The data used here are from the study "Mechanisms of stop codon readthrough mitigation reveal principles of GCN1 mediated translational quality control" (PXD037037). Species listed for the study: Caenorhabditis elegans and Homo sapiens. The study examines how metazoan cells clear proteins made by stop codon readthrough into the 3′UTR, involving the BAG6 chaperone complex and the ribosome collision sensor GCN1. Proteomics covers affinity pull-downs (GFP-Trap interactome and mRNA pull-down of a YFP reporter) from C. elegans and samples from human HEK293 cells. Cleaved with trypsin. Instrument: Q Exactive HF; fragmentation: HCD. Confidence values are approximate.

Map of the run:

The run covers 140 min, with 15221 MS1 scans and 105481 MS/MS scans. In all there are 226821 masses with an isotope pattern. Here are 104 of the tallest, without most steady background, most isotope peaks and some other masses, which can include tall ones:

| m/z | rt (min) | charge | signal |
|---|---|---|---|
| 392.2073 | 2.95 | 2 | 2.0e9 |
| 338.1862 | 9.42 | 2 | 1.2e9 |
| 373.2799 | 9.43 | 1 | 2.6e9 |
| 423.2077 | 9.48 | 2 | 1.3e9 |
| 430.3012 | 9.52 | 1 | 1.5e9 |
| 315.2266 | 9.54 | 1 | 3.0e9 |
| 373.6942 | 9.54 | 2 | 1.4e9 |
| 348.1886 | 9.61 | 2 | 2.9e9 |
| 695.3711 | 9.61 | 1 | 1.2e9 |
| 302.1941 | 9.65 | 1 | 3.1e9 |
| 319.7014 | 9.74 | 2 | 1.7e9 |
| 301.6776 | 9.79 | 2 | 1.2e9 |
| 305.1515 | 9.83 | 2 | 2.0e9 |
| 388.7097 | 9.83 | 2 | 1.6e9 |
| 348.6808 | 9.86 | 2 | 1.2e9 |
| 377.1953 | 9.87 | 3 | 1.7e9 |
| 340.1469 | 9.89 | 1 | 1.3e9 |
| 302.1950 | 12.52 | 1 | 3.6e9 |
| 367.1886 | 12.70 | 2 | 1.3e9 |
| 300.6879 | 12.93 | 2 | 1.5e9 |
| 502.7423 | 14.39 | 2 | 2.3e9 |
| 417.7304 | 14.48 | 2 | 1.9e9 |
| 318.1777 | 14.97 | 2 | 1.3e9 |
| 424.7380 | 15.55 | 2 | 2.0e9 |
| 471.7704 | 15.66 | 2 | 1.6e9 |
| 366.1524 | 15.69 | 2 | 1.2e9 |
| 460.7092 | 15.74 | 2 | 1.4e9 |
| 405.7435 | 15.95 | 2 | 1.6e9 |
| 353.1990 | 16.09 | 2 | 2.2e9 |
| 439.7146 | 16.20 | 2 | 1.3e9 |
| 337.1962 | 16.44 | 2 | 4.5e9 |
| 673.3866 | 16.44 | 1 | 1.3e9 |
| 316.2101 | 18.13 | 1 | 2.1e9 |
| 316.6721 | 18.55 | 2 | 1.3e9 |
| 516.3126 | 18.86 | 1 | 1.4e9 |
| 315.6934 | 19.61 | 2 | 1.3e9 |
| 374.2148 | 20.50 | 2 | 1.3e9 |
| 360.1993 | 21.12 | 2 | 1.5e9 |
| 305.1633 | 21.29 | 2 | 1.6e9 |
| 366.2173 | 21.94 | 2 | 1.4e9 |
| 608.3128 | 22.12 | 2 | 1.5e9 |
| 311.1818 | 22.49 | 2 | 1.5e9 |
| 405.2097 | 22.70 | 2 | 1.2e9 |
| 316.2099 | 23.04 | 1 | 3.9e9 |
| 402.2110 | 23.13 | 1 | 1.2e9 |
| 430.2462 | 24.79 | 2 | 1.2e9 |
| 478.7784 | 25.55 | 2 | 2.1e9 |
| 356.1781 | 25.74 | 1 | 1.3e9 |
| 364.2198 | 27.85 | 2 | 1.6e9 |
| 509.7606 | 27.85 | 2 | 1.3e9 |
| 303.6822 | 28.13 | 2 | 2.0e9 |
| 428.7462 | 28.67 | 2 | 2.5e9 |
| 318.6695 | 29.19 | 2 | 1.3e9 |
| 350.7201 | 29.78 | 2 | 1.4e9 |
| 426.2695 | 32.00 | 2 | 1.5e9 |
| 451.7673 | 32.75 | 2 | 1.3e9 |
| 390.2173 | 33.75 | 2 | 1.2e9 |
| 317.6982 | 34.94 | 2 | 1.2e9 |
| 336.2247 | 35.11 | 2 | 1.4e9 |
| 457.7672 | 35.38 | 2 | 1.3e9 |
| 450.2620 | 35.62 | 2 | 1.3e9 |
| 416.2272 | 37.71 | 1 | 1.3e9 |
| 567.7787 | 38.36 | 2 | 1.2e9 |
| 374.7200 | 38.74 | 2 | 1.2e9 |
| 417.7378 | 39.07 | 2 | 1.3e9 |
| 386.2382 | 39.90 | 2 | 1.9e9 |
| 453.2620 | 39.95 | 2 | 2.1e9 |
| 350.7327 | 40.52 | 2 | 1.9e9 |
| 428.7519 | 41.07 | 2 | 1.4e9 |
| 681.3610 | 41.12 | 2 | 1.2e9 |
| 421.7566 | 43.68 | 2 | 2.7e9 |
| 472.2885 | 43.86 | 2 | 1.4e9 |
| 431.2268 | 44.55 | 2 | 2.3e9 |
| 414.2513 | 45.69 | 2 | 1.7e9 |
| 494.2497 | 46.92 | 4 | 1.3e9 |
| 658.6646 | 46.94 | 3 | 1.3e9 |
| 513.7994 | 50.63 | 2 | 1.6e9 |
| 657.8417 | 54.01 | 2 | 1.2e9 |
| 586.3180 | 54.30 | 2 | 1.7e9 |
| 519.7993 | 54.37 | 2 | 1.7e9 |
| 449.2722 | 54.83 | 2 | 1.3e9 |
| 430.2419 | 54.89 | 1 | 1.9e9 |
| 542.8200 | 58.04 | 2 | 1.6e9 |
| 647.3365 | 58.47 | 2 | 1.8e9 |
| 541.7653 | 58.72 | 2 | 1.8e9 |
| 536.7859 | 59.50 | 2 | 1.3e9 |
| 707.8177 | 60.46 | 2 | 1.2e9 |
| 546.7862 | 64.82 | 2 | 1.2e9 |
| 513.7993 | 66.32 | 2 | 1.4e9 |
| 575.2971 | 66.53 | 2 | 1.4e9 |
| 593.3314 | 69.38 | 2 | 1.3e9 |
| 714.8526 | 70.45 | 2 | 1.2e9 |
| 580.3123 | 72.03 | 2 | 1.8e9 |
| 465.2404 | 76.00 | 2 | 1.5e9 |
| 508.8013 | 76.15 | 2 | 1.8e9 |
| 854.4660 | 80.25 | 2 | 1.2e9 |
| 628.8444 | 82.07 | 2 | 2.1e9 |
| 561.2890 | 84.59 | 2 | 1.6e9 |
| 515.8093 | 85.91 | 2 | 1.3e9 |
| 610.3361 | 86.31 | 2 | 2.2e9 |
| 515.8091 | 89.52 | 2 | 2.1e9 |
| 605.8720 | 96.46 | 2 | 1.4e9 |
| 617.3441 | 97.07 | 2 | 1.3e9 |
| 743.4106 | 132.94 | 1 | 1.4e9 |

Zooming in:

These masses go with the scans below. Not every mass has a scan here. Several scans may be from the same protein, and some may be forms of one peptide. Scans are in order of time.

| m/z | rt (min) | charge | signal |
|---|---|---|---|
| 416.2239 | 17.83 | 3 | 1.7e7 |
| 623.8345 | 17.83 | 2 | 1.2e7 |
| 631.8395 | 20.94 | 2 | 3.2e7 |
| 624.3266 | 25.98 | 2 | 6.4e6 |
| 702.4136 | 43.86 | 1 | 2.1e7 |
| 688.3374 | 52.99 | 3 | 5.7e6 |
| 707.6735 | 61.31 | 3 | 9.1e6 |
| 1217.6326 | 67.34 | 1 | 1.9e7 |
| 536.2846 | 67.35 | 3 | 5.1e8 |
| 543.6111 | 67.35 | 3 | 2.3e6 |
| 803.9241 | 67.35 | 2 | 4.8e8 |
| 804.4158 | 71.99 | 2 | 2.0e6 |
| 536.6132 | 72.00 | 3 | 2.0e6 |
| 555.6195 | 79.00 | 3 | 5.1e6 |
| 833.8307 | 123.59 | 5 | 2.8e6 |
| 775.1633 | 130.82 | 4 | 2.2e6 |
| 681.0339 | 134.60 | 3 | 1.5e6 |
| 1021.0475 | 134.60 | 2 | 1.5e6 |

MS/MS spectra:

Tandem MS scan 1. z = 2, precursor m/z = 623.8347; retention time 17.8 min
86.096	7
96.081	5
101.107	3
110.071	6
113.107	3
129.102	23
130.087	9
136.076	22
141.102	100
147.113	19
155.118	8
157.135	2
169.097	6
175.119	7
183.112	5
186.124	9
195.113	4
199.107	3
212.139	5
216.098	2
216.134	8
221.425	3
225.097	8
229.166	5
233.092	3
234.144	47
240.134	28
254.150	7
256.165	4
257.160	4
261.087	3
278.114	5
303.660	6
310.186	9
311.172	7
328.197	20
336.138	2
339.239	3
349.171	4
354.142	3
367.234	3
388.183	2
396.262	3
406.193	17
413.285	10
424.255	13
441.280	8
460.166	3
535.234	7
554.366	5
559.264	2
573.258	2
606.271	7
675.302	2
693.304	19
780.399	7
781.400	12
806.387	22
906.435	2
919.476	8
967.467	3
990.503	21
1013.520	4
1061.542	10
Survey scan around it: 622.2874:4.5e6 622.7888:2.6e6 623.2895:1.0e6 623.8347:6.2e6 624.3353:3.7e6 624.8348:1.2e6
Suggested sequence: (cam)-KAAIISAEGDSK
Certainty: possible, 50%
Competing matches: K(cam)AAIISAEGDSK (possible, 40%)
Protein: Prohibitin 1 (PHB1, P35232, Homo sapiens)
Identified fragments for the leading candidate:
86.096	7	Imm-L/I
96.081	5	none
101.107	3	Imm-K
110.071	6	none
113.107	3	none
129.102	23	y1-H2O
130.087	9	y1-NH3
136.076	22	none
141.102	100	none
147.113	19	y1
155.118	8	none
157.135	2	none
169.097	6	none
175.119	7	none
183.112	5	none
186.124	9	b1
195.113	4	none
199.107	3	none
212.139	5	none
216.098	2	none
216.134	8	y2-H2O
221.425	3	none
225.097	8	none
229.166	5	a2
233.092	3	none
234.144	47	y2
240.134	28	b2-NH3
254.150	7	none
256.165	4	int(AAI)
257.160	4	b2
261.087	3	none
278.114	5	none
303.660	6	none
310.186	9	b3-H2O
311.172	7	b3-NH3
328.197	20	b3
336.138	2	none
339.239	3	none
349.171	4	y3
354.142	3	none
367.234	3	none
388.183	2	y4-H2O
396.262	3	none
406.193	17	y4
413.285	10	a4
424.255	13	b4-NH3
441.280	8	b4
460.166	3	none
535.234	7	y5
554.366	5	b5
559.264	2	none
573.258	2	none
606.271	7	y6
675.302	2	none
693.304	19	y7
780.399	7	none
781.400	12	none
806.387	22	y8
906.435	2	none
919.476	8	y9
967.467	3	none
990.503	21	y10
1013.520	4	b10
1061.542	10	y11

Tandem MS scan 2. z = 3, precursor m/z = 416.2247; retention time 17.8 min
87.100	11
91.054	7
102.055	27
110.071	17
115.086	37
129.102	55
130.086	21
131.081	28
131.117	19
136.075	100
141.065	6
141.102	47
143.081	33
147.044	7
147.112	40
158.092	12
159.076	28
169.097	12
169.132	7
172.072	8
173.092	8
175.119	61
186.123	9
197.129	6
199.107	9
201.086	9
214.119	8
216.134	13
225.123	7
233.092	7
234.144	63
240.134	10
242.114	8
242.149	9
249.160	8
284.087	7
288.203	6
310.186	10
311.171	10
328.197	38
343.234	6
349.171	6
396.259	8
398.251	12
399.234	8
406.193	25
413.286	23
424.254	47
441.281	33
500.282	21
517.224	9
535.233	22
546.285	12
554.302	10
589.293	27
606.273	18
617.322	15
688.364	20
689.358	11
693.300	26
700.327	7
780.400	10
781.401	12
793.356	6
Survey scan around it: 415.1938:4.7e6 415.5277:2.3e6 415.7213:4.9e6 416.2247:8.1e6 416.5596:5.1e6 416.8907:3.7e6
Suggested sequence: (cam)-KAAIISAEGDSK
Certainty: likely, 70%
Competing matches: K(cam)AAIISAEGDSK (unlikely, 20%)
Protein: Prohibitin 1 (PHB1, P35232, Homo sapiens)
Identified fragments for the leading candidate:
87.100	11	none
91.054	7	none
102.055	27	Imm-E
110.071	17	none
115.086	37	none
129.102	55	y1-H2O
130.086	21	y1-NH3
131.081	28	none
131.117	19	none
136.075	100	none
141.065	6	none
141.102	47	none
143.081	33	none
147.044	7	none
147.112	40	y1
158.092	12	none
159.076	28	none
169.097	12	none
169.132	7	none
172.072	8	none
173.092	8	none
175.119	61	none
186.123	9	b1
197.129	6	none
199.107	9	none
201.086	9	none
214.119	8	none
216.134	13	y2-H2O
225.123	7	none
233.092	7	none
234.144	63	y2
240.134	10	b2-NH3
242.114	8	none
242.149	9	none
249.160	8	none
284.087	7	none
288.203	6	none
310.186	10	b3-H2O
311.171	10	b3-NH3
328.197	38	b3
343.234	6	none
349.171	6	y3
396.259	8	none
398.251	12	none
399.234	8	none
406.193	25	y4
413.286	23	a4
424.254	47	b4-NH3
441.281	33	b4
500.282	21	none
517.224	9	y5-H2O
535.233	22	y5
546.285	12	none
554.302	10	none
589.293	27	none
606.273	18	y6
617.322	15	none
688.364	20	none
689.358	11	none
693.300	26	y7
700.327	7	none
780.400	10	none
781.401	12	none
793.356	6	none

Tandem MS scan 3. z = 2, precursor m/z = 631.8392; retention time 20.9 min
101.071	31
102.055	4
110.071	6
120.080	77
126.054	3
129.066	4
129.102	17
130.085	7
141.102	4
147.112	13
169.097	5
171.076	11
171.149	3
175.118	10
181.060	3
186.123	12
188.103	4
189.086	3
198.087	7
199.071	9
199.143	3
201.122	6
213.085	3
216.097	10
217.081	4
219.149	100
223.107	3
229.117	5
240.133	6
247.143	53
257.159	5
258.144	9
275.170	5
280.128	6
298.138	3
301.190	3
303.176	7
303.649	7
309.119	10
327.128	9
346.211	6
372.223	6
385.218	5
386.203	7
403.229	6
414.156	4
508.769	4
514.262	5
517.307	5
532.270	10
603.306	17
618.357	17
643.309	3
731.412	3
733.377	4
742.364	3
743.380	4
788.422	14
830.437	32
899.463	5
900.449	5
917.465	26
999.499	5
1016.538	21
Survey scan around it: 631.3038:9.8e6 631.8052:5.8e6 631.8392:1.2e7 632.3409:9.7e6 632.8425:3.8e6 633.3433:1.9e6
Suggested sequence: FVVEK(cam)AEQQK
Certainty: likely, 75%
Competing matches: n/a
Protein: Prohibitin 1 (PHB1, P35232, Homo sapiens), if the peptide is right
Identified fragments:
101.071	31	Imm-Q
102.055	4	Imm-E
110.071	6	none
120.080	77	Imm-F
126.054	3	none
129.066	4	none
129.102	17	y1-H2O
130.085	7	y1-NH3
141.102	4	none
147.112	13	y1
169.097	5	none
171.076	11	none
171.149	3	int(VV-CO)
175.118	10	none
181.060	3	none
186.123	12	none
188.103	4	none
189.086	3	none
198.087	7	none
199.071	9	none
199.143	3	int(VV)
201.122	6	int(VE-CO)
213.085	3	none
216.097	10	none
217.081	4	none
219.149	100	a2
223.107	3	none
229.117	5	int(VE)
240.133	6	none
247.143	53	b2
257.159	5	y2-H2O
258.144	9	y2-NH3
275.170	5	y2
280.128	6	none
298.138	3	none
301.190	3	none
303.176	7	none
303.649	7	none
309.119	10	none
327.128	9	none
346.211	6	b3
372.223	6	none
385.218	5	y3-H2O
386.203	7	y3-NH3
403.229	6	y3
414.156	4	none
508.769	4	y8++
514.262	5	y4-H2O
517.307	5	none
532.270	10	y4
603.306	17	y5
618.357	17	none
643.309	3	none
731.412	3	b6
733.377	4	none
742.364	3	none
743.380	4	none
788.422	14	y6
830.437	32	none
899.463	5	none
900.449	5	none
917.465	26	y7
999.499	5	y8-NH3
1016.538	21	y8

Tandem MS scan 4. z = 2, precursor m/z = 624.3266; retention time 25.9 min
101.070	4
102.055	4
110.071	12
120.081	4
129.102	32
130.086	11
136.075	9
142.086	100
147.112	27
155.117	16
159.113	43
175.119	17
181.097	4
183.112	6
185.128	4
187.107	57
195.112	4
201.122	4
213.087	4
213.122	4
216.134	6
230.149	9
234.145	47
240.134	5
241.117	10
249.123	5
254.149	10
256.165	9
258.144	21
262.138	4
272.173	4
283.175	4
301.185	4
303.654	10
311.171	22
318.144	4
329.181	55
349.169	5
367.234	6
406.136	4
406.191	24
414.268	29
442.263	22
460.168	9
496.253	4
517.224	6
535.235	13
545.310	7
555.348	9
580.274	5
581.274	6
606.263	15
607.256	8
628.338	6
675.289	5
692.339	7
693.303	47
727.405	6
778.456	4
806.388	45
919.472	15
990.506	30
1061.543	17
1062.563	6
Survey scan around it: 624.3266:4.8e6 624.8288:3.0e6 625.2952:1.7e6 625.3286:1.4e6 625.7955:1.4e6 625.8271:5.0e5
Suggested sequence: K(cm)AAIISAEGDSK
Certainty: likely, 75%
Competing matches: n/a
Protein: Prohibitin 1 (PHB1, P35232, Homo sapiens), if the peptide is right
Identified fragments:
101.070	4	none
102.055	4	Imm-E
110.071	12	none
120.081	4	none
129.102	32	y1-H2O
130.086	11	y1-NH3
136.075	9	none
142.086	100	none
147.112	27	y1
155.117	16	none
159.113	43	a1
175.119	17	none
181.097	4	none
183.112	6	int(IS-H2O)
185.128	4	int(AI)
187.107	57	none
195.112	4	none
201.122	4	int(IS)
213.087	4	none
213.122	4	none
216.134	6	y2-H2O
230.149	9	a2
234.145	47	y2
240.134	5	b2-H2O
241.117	10	b2-NH3
249.123	5	none
254.149	10	none
256.165	9	int(AAI)
258.144	21	b2
262.138	4	none
272.173	4	none
283.175	4	none
301.185	4	a3
303.654	10	none
311.171	22	b3-H2O
318.144	4	none
329.181	55	b3
349.169	5	y3
367.234	6	none
406.136	4	none
406.191	24	y4
414.268	29	a4
442.263	22	b4
460.168	9	none
496.253	4	none
517.224	6	y5-H2O
535.235	13	y5
545.310	7	none
555.348	9	b5
580.274	5	none
581.274	6	none
606.263	15	y6
607.256	8	none
628.338	6	none
675.289	5	y7-H2O
692.339	7	none
693.303	47	y7
727.405	6	none
778.456	4	none
806.388	45	y8
919.472	15	y9
990.506	30	y10
1061.543	17	y11
1062.563	6	none

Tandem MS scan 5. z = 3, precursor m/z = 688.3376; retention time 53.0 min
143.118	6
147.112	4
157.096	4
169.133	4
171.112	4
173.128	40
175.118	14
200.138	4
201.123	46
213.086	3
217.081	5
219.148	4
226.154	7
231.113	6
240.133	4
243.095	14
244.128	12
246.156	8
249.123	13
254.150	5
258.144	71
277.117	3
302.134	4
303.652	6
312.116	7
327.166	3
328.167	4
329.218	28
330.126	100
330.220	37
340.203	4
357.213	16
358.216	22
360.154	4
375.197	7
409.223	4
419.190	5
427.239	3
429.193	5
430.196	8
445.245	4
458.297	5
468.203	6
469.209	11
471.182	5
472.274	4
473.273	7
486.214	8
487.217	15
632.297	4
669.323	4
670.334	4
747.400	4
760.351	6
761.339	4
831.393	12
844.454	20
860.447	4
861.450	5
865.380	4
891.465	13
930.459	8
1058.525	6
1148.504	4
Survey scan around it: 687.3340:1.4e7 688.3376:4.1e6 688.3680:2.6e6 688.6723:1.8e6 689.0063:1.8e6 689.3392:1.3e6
Suggested sequence: EFTEAVEAKQVAQQEAER
Certainty: probable, 90%
Competing matches: n/a
Protein: Prohibitin 1 (PHB1, P35232, Homo sapiens)
Identified fragments:
143.118	6	none
147.112	4	none
157.096	4	none
169.133	4	none
171.112	4	none
173.128	40	none
175.118	14	y1
200.138	4	none
201.123	46	none
213.086	3	none
217.081	5	none
219.148	4	none
226.154	7	none
231.113	6	none
240.133	4	none
243.095	14	none
244.128	12	none
246.156	8	none
249.123	13	a2
254.150	5	none
258.144	71	none
277.117	3	b2
302.134	4	none
303.652	6	none
312.116	7	none
327.166	3	none
328.167	4	none
329.218	28	none
330.126	100	none
330.220	37	none
340.203	4	none
357.213	16	none
358.216	22	none
360.154	4	b3-H2O
375.197	7	y3
409.223	4	none
419.190	5	none
427.239	3	none
429.193	5	none
430.196	8	none
445.245	4	none
458.297	5	none
468.203	6	none
469.209	11	none
471.182	5	none
472.274	4	none
473.273	7	none
486.214	8	none
487.217	15	y4-NH3
632.297	4	y5
669.323	4	none
670.334	4	none
747.400	4	none
760.351	6	y6
761.339	4	none
831.393	12	y7
844.454	20	none
860.447	4	none
861.450	5	none
865.380	4	none
891.465	13	none
930.459	8	y8
1058.525	6	y9
1148.504	4	none

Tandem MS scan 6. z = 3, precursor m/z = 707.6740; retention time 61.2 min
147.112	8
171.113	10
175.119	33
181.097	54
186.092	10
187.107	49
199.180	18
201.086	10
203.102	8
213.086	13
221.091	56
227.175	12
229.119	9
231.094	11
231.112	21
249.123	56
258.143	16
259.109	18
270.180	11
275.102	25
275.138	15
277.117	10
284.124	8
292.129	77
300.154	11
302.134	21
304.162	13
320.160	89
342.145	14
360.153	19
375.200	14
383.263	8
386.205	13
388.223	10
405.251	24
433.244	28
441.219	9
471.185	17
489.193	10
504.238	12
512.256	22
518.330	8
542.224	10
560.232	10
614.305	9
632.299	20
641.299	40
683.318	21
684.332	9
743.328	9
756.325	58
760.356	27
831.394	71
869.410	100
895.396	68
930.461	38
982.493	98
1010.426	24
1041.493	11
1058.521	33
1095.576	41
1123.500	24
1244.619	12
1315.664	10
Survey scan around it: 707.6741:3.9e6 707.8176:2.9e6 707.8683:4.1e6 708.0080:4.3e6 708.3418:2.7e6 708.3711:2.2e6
Relative to scan 5, this peptide measures about 58.01 Da heavier. Recurring here: scan 5's b2, y1, y3, y5, y6, y7, y8 and y9.
Suggested sequence: EFTEAVEAK(cm)QVAQQEAER
Certainty: likely, 75%
Competing matches: n/a
Protein: Prohibitin 1 (PHB1, P35232, Homo sapiens), if the peptide is right
Identified fragments:
147.112	8	none
171.113	10	none
175.119	33	y1
181.097	54	none
186.092	10	none
187.107	49	none
199.180	18	none
201.086	10	none
203.102	8	none
213.086	13	none
221.091	56	none
227.175	12	none
229.119	9	none
231.094	11	none
231.112	21	none
249.123	56	a2
258.143	16	none
259.109	18	b2-H2O
270.180	11	none
275.102	25	none
275.138	15	none
277.117	10	b2
284.124	8	int(TEA-H2O)
292.129	77	none
300.154	11	int(EAV)
302.134	21	int(TEA)
304.162	13	y2
320.160	89	none
342.145	14	none
360.153	19	b3-H2O
375.200	14	y3
383.263	8	none
386.205	13	int(AK(cm)Q)
388.223	10	none
405.251	24	none
433.244	28	none
441.219	9	none
471.185	17	none
489.193	10	b4-H2O
504.238	12	y4
512.256	22	none
518.330	8	none
542.224	10	none
560.232	10	b5-H2O
614.305	9	y10-NH3++
632.299	20	y5
641.299	40	none
683.318	21	none
684.332	9	none
743.328	9	y6-NH3
756.325	58	none
760.356	27	y6
831.394	71	y7
869.410	100	none
895.396	68	none
930.461	38	y8
982.493	98	none
1010.426	24	none
1041.493	11	y9-NH3
1058.521	33	y9
1095.576	41	none
1123.500	24	none
1244.619	12	y10
1315.664	10	y11

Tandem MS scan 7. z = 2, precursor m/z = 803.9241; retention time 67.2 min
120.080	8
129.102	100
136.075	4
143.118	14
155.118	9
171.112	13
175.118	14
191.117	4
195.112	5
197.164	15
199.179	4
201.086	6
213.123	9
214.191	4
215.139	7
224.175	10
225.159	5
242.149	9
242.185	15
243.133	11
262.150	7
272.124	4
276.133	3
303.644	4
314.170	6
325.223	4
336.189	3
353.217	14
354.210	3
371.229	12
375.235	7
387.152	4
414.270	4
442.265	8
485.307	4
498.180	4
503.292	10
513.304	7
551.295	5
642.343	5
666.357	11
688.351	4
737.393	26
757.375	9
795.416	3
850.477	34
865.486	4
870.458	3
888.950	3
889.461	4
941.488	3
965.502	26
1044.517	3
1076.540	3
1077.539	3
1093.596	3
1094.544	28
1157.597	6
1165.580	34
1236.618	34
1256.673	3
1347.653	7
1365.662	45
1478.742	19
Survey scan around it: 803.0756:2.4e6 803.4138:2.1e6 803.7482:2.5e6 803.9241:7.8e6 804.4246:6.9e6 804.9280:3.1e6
Suggested sequence: KLEAAEDIAYQLSR
Certainty: confident, 99%
Competing matches: n/a
Protein: Prohibitin 1 (PHB1, P35232, Homo sapiens)
Identified fragments:
120.080	8	none
129.102	100	none
136.075	4	Imm-Y
143.118	14	none
155.118	9	none
171.112	13	none
175.118	14	y1
191.117	4	none
195.112	5	none
197.164	15	none
199.179	4	none
201.086	6	int(EA)
213.123	9	none
214.191	4	a2
215.139	7	int(LE-CO)
224.175	10	b2-H2O
225.159	5	b2-NH3
242.149	9	int(QL)
242.185	15	b2
243.133	11	int(LE)
262.150	7	y2
272.124	4	int(EAA)
276.133	3	none
303.644	4	none
314.170	6	int(LEA)
325.223	4	none
336.189	3	none
353.217	14	b3-H2O
354.210	3	none
371.229	12	b3
375.235	7	y3
387.152	4	int(AAED)
414.270	4	a4
442.265	8	b4
485.307	4	a5
498.180	4	none
503.292	10	y4
513.304	7	b5
551.295	5	none
642.343	5	b6
666.357	11	y5
688.351	4	none
737.393	26	y6
757.375	9	b7
795.416	3	prec-NH3++
850.477	34	y7
865.486	4	none
870.458	3	b8
888.950	3	none
889.461	4	none
941.488	3	b9
965.502	26	y8
1044.517	3	none
1076.540	3	y9-H2O
1077.539	3	y9-H2O isotope
1093.596	3	none
1094.544	28	y9
1157.597	6	none
1165.580	34	y10
1236.618	34	y11
1256.673	3	none
1347.653	7	y12-H2O
1365.662	45	y12
1478.742	19	y13

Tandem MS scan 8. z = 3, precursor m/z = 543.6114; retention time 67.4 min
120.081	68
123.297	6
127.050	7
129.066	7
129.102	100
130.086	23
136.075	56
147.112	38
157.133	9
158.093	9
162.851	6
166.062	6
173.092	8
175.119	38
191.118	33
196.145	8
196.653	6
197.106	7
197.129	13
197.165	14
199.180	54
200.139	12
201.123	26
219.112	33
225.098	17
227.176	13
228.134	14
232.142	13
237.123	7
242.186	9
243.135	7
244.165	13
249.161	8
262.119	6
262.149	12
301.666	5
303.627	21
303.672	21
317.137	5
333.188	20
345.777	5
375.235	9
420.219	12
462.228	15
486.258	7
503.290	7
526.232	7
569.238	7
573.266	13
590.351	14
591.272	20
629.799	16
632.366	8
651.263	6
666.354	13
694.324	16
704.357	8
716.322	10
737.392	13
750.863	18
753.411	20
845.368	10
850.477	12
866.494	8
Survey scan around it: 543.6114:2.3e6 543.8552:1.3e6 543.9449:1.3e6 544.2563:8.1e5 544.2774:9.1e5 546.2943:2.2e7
Against scan 7, the neutral mass is about 21.98 Da heavier. The peaks in common include that scan's b2, y1, y2, y3, y4, y5, y6 and y7.
Suggested sequence: KLEAAEDIAYQLSR and a sodium ion in place of a proton (+21.982 Da), position not fixed by the fragments
Certainty: probable, 90%
Competing matches: n/a
Protein: Prohibitin 1 (PHB1, P35232, Homo sapiens)
Identified fragments:
120.081	68	none
123.297	6	none
127.050	7	none
129.066	7	none
129.102	100	none
130.086	23	none
136.075	56	Imm-Y
147.112	38	none
157.133	9	none
158.093	9	y1-NH3
162.851	6	none
166.062	6	none
173.092	8	none
175.119	38	y1
191.118	33	none
196.145	8	none
196.653	6	none
197.106	7	none
197.129	13	none
197.165	14	none
199.180	54	none
200.139	12	none
201.123	26	none
219.112	33	none
225.098	17	none
227.176	13	none
228.134	14	none
232.142	13	none
237.123	7	none
242.186	9	b2
243.135	7	none
244.165	13	none
249.161	8	none
262.119	6	none
262.149	12	y2
301.666	5	none
303.627	21	none
303.672	21	none
317.137	5	none
333.188	20	none
345.777	5	none
375.235	9	y3
420.219	12	none
462.228	15	none
486.258	7	y4-NH3
503.290	7	y4
526.232	7	none
569.238	7	none
573.266	13	none
590.351	14	none
591.272	20	none
629.799	16	y11++
632.366	8	none
651.263	6	none
666.354	13	y5
694.324	16	y12++
704.357	8	none
716.322	10	none
737.392	13	y6
750.863	18	y13++
753.411	20	none
845.368	10	none
850.477	12	y7
866.494	8	none

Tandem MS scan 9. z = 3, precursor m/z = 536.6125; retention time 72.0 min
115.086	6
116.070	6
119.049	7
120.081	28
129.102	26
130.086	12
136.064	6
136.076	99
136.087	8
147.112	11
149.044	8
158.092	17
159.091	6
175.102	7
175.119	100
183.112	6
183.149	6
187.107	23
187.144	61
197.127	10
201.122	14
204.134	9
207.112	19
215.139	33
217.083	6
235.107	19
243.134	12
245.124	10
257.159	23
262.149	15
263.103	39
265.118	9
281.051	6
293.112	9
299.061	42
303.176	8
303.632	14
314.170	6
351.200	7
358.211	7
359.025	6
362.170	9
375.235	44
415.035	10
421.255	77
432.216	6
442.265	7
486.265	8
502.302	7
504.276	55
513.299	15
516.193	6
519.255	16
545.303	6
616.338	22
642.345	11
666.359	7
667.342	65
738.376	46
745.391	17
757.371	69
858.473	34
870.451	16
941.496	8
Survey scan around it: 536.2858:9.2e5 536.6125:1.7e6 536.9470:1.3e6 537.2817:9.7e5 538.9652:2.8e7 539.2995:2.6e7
Compared with scan 7, the neutral mass is about 0.98 Da heavier. Recurring here: scan 7's b5, b6, b7, b8, b9, y1, y2 and y3. Moved by the same mass: that scan's y4 to 504.276, y5 to 667.342, y6 to 738.376.
Suggested sequence: KLEAAEDIAYQ(deam)LSR
Certainty: confident, 99%
Competing matches: n/a
Protein: Prohibitin 1 (PHB1, P35232, Homo sapiens)
Identified fragments:
115.086	6	none
116.070	6	none
119.049	7	none
120.081	28	none
129.102	26	none
130.086	12	none
136.064	6	none
136.076	99	Imm-Y
136.087	8	none
147.112	11	none
149.044	8	none
158.092	17	y1-NH3
159.091	6	none
175.102	7	none
175.119	100	y1
183.112	6	int(LS-H2O)
183.149	6	none
187.107	23	none
187.144	61	none
197.127	10	none
201.122	14	int(LS)
204.134	9	none
207.112	19	int(AY-CO)
215.139	33	int(LE-CO)
217.083	6	none
235.107	19	int(AY)
243.134	12	int(LE)
245.124	10	y2-NH3
257.159	23	none
262.149	15	y2
263.103	39	none
265.118	9	int(YQ(deam)-CO)
281.051	6	none
293.112	9	int(YQ(deam))
299.061	42	none
303.176	8	none
303.632	14	none
314.170	6	int(LEA)
351.200	7	none
358.211	7	y3-NH3
359.025	6	none
362.170	9	none
375.235	44	y3
415.035	10	none
421.255	77	none
432.216	6	none
442.265	7	b4
486.265	8	y4-H2O
502.302	7	none
504.276	55	y4
513.299	15	b5
516.193	6	none
519.255	16	none
545.303	6	none
616.338	22	none
642.345	11	b6
666.359	7	none
667.342	65	y5
738.376	46	y6
745.391	17	none
757.371	69	b7
858.473	34	none
870.451	16	b8
941.496	8	b9

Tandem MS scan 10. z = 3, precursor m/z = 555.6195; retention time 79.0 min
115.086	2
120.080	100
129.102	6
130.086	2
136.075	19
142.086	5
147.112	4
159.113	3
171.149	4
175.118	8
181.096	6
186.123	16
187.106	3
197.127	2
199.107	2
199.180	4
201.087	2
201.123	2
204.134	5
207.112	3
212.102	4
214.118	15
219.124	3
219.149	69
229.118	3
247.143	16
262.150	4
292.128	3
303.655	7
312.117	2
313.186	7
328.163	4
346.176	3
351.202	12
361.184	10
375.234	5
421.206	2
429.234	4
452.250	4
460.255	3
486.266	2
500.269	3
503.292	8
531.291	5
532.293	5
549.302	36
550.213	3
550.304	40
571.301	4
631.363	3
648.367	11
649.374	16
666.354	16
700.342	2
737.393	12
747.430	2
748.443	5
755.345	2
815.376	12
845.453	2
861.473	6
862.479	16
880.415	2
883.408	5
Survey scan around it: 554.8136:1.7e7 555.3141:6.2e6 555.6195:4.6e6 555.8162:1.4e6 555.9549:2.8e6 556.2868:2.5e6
Against scan 7, the neutral mass is about 58.00 Da heavier. Shared peaks include that scan's y1, y2, y3, y4, y5 and y6. Moved by the same mass: that scan's b3 to 429.234, b4 to 500.269, b5 to 571.301, b6 to 700.342, b7 to 815.376.
Suggested sequence: K(cm)LEAAEDIAYQLSR
Certainty: likely, 70%
Competing matches: n/a
Protein: Prohibitin 1 (PHB1, P35232, Homo sapiens), if the peptide is right
Identified fragments:
115.086	2	none
120.080	100	none
129.102	6	none
130.086	2	none
136.075	19	Imm-Y
142.086	5	b2-NH3++
147.112	4	none
159.113	3	a1
171.149	4	none
175.118	8	y1
181.096	6	none
186.123	16	none
187.106	3	none
197.127	2	none
199.107	2	none
199.180	4	none
201.087	2	none
201.123	2	none
204.134	5	none
207.112	3	none
212.102	4	none
214.118	15	none
219.124	3	none
219.149	69	none
229.118	3	none
247.143	16	none
262.150	4	y2
292.128	3	none
303.655	7	none
312.117	2	none
313.186	7	none
328.163	4	none
346.176	3	none
351.202	12	none
361.184	10	none
375.234	5	y3
421.206	2	none
429.234	4	b3
452.250	4	none
460.255	3	none
486.266	2	y4-NH3
500.269	3	b4
503.292	8	y4
531.291	5	none
532.293	5	none
549.302	36	none
550.213	3	none
550.304	40	none
571.301	4	b5
631.363	3	none
648.367	11	none
649.374	16	none
666.354	16	y5
700.342	2	b6
737.393	12	y6
747.430	2	none
748.443	5	none
755.345	2	none
815.376	12	b7
845.453	2	none
861.473	6	none
862.479	16	none
880.415	2	none
883.408	5	none

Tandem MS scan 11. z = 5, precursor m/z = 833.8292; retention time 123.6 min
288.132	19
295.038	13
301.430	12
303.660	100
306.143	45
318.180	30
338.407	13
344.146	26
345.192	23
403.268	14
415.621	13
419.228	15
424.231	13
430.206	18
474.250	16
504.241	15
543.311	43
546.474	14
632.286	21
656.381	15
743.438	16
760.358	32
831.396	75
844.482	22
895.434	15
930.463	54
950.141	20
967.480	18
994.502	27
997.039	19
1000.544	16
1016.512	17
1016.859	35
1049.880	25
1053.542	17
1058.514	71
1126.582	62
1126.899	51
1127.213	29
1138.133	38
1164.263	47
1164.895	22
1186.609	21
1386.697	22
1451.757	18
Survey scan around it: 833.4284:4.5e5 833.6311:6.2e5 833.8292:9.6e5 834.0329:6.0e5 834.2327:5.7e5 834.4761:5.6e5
Suggested sequence: AATFGLILDDVSLTHLTFGKEFTEAVEAKQVAQQEAER as its M+2 isotope
Certainty: possible, 60%
Competing matches: n/a
Protein: Prohibitin 1 (PHB1, P35232, Homo sapiens), if the peptide is right
Identified fragments:
288.132	19	int(TFG-H2O)
295.038	13	none
301.430	12	none
303.660	100	none
306.143	45	int(TFG)
318.180	30	int(FGL)
338.407	13	none
344.146	26	int(LDD)
345.192	23	none
403.268	14	none
415.621	13	none
419.228	15	int(TFGL)
424.231	13	none
430.206	18	b5-H2O
474.250	16	none
504.241	15	y4
543.311	43	none
546.474	14	none
632.286	21	none
656.381	15	b7-H2O
743.438	16	none
760.358	32	y6
831.396	75	y7
844.482	22	none
895.434	15	none
930.463	54	y8
950.141	20	none
967.480	18	y17++
994.502	27	none
997.039	19	none
1000.544	16	none
1016.512	17	y27+++
1016.859	35	none
1049.880	25	none
1053.542	17	none
1058.514	71	y9
1126.582	62	none
1126.899	51	none
1127.213	29	none
1138.133	38	none
1164.263	47	none
1164.895	22	none
1186.609	21	y10
1386.697	22	y12
1451.757	18	none

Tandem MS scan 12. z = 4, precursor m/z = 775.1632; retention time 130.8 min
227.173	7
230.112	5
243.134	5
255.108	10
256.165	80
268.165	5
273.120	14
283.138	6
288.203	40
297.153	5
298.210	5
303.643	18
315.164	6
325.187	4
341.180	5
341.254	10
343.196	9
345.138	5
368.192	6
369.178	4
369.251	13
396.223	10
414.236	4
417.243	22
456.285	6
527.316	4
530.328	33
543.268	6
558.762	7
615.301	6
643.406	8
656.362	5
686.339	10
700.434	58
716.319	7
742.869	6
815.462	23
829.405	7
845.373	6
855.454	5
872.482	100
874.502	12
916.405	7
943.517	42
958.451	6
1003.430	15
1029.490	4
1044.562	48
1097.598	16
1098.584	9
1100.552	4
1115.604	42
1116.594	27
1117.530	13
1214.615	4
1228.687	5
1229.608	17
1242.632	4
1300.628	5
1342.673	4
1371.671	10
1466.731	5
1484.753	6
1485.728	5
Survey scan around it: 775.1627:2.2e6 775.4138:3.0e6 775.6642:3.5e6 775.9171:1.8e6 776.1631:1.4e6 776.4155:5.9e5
Suggested sequence: AAIISAEGDSK(cam)AAELIANSLATAGDGLIELR
Certainty: likely, 75%
Competing matches: n/a
Protein: Prohibitin 1 (PHB1, P35232, Homo sapiens), if the peptide is right
Identified fragments:
227.173	7	int(II)
230.112	5	int(TAG)
243.134	5	int(EL)
255.108	10	int(ANS-H2O)
256.165	80	b3
268.165	5	none
273.120	14	int(ANS)
283.138	6	none
288.203	40	y2
297.153	5	int(NSL-H2O)
298.210	5	int(AII)
303.643	18	none
315.164	6	int(NSL)
325.187	4	none
341.180	5	none
341.254	10	a4
343.196	9	none
345.138	5	int(SAEG)
368.192	6	none
369.178	4	none
369.251	13	b4
396.223	10	none
414.236	4	none
417.243	22	y3
456.285	6	b5
527.316	4	b6
530.328	33	y4
543.268	6	none
558.762	7	none
615.301	6	none
643.406	8	y5
656.362	5	b7
686.339	10	b14++
700.434	58	y6
716.319	7	none
742.869	6	none
815.462	23	y7
829.405	7	none
845.373	6	none
855.454	5	y8-NH3
872.482	100	y8
874.502	12	none
916.405	7	none
943.517	42	y9
958.451	6	none
1003.430	15	none
1029.490	4	none
1044.562	48	y10
1097.598	16	y11-H2O
1098.584	9	y11-NH3
1100.552	4	b11
1115.604	42	y11
1116.594	27	none
1117.530	13	none
1214.615	4	none
1228.687	5	y12
1229.608	17	none
1242.632	4	b13
1300.628	5	none
1342.673	4	none
1371.671	10	b14
1466.731	5	b15-H2O
1484.753	6	b15
1485.728	5	none

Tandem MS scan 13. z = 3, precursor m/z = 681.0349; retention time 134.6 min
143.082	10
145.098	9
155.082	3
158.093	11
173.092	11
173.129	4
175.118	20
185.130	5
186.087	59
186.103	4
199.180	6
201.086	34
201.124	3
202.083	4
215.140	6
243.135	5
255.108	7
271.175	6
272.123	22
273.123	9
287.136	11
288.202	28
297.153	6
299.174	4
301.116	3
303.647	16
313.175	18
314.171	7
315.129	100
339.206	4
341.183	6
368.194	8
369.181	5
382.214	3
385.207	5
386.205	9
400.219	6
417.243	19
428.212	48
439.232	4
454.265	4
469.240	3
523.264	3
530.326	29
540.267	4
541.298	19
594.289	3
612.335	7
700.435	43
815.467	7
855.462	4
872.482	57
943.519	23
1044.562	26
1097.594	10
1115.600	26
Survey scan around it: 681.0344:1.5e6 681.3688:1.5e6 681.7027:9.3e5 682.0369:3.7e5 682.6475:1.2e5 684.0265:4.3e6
Suggested sequence: (carb)-AAELIANSLATAGDGLIELR
Certainty: probable, 90%
Competing matches: n/a
Protein: Prohibitin 1 (PHB1, P35232, Homo sapiens)
Identified fragments:
143.082	10	none
145.098	9	int(AT-CO)
155.082	3	int(AT-H2O)
158.093	11	a2
173.092	11	int(AT)
173.129	4	int(SL-CO)
175.118	20	y1
185.130	5	int(IA)
186.087	59	b2
186.103	4	none
199.180	6	none
201.086	34	int(AE)
201.124	3	int(SL)
202.083	4	int(NS)
215.140	6	int(EL-CO)
243.135	5	int(EL)
255.108	7	none
271.175	6	y2-NH3
272.123	22	none
273.123	9	none
287.136	11	a3
288.202	28	y2
297.153	6	none
299.174	4	none
301.116	3	int(AGDG)
303.647	16	none
313.175	18	none
314.171	7	int(AEL)
315.129	100	b3
339.206	4	none
341.183	6	none
368.194	8	none
369.181	5	none
382.214	3	none
385.207	5	none
386.205	9	int(IANS)
400.219	6	y3-NH3
417.243	19	y3
428.212	48	b4
439.232	4	none
454.265	4	none
469.240	3	none
523.264	3	none
530.326	29	y4
540.267	4	none
541.298	19	b5
594.289	3	none
612.335	7	b6
700.435	43	y6
815.467	7	y7
855.462	4	y8-NH3
872.482	57	y8
943.519	23	y9
1044.562	26	y10
1097.594	10	y11-H2O
1115.600	26	y11

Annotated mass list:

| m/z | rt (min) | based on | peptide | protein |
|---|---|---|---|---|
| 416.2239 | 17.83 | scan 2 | (cam)-KAAIISAEGDSK (site uncertain) | PHB1 |
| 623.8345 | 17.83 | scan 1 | (cam)-KAAIISAEGDSK (site uncertain) | PHB1 |
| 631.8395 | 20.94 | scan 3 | FVVEK(cam)AEQQK (uncertain) | PHB1, if the peptide is right |
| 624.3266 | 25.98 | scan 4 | K(cm)AAIISAEGDSK (uncertain) | PHB1, if the peptide is right |
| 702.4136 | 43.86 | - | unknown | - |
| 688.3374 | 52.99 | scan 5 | EFTEAVEAKQVAQQEAER | PHB1 |
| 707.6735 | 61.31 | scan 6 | EFTEAVEAK(cm)QVAQQEAER (uncertain) | PHB1, if the peptide is right |
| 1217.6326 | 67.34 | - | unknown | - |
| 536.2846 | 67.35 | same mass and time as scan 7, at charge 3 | KLEAAEDIAYQLSR | PHB1 |
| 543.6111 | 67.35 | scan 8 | KLEAAEDIAYQLSR, carrying a sodium ion in place of a proton (+21.982 Da) at an undetermined site | PHB1 |
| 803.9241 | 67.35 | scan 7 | KLEAAEDIAYQLSR | PHB1 |
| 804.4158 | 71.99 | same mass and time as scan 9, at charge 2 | KLEAAEDIAYQ(deam)LSR | PHB1 |
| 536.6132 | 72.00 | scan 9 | KLEAAEDIAYQ(deam)LSR | PHB1 |
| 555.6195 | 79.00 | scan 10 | K(cm)LEAAEDIAYQLSR (uncertain) | PHB1, if the peptide is right |
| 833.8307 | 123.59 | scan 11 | AATFGLILDDVSLTHLTFGKEFTEAVEAKQVAQQEAER as its M+2 isotope (uncertain) | PHB1, if the peptide is right |
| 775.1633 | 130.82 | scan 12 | AAIISAEGDSK(cam)AAELIANSLATAGDGLIELR (uncertain) | PHB1, if the peptide is right |
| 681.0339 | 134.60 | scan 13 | (carb)-AAELIANSLATAGDGLIELR | PHB1 |
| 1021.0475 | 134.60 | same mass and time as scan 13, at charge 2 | (carb)-AAELIANSLATAGDGLIELR | PHB1 |

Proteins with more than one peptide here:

- Scans 1, 2, 5, 7, 8, 9 and 13: 4 peptides of Prohibitin 1 (PHB1, P35232, Homo sapiens). These scans cover residues 178-195 and 208-253 of its 272 residues. Scans 3, 4, 6, 10, 11 and 12 may belong here too.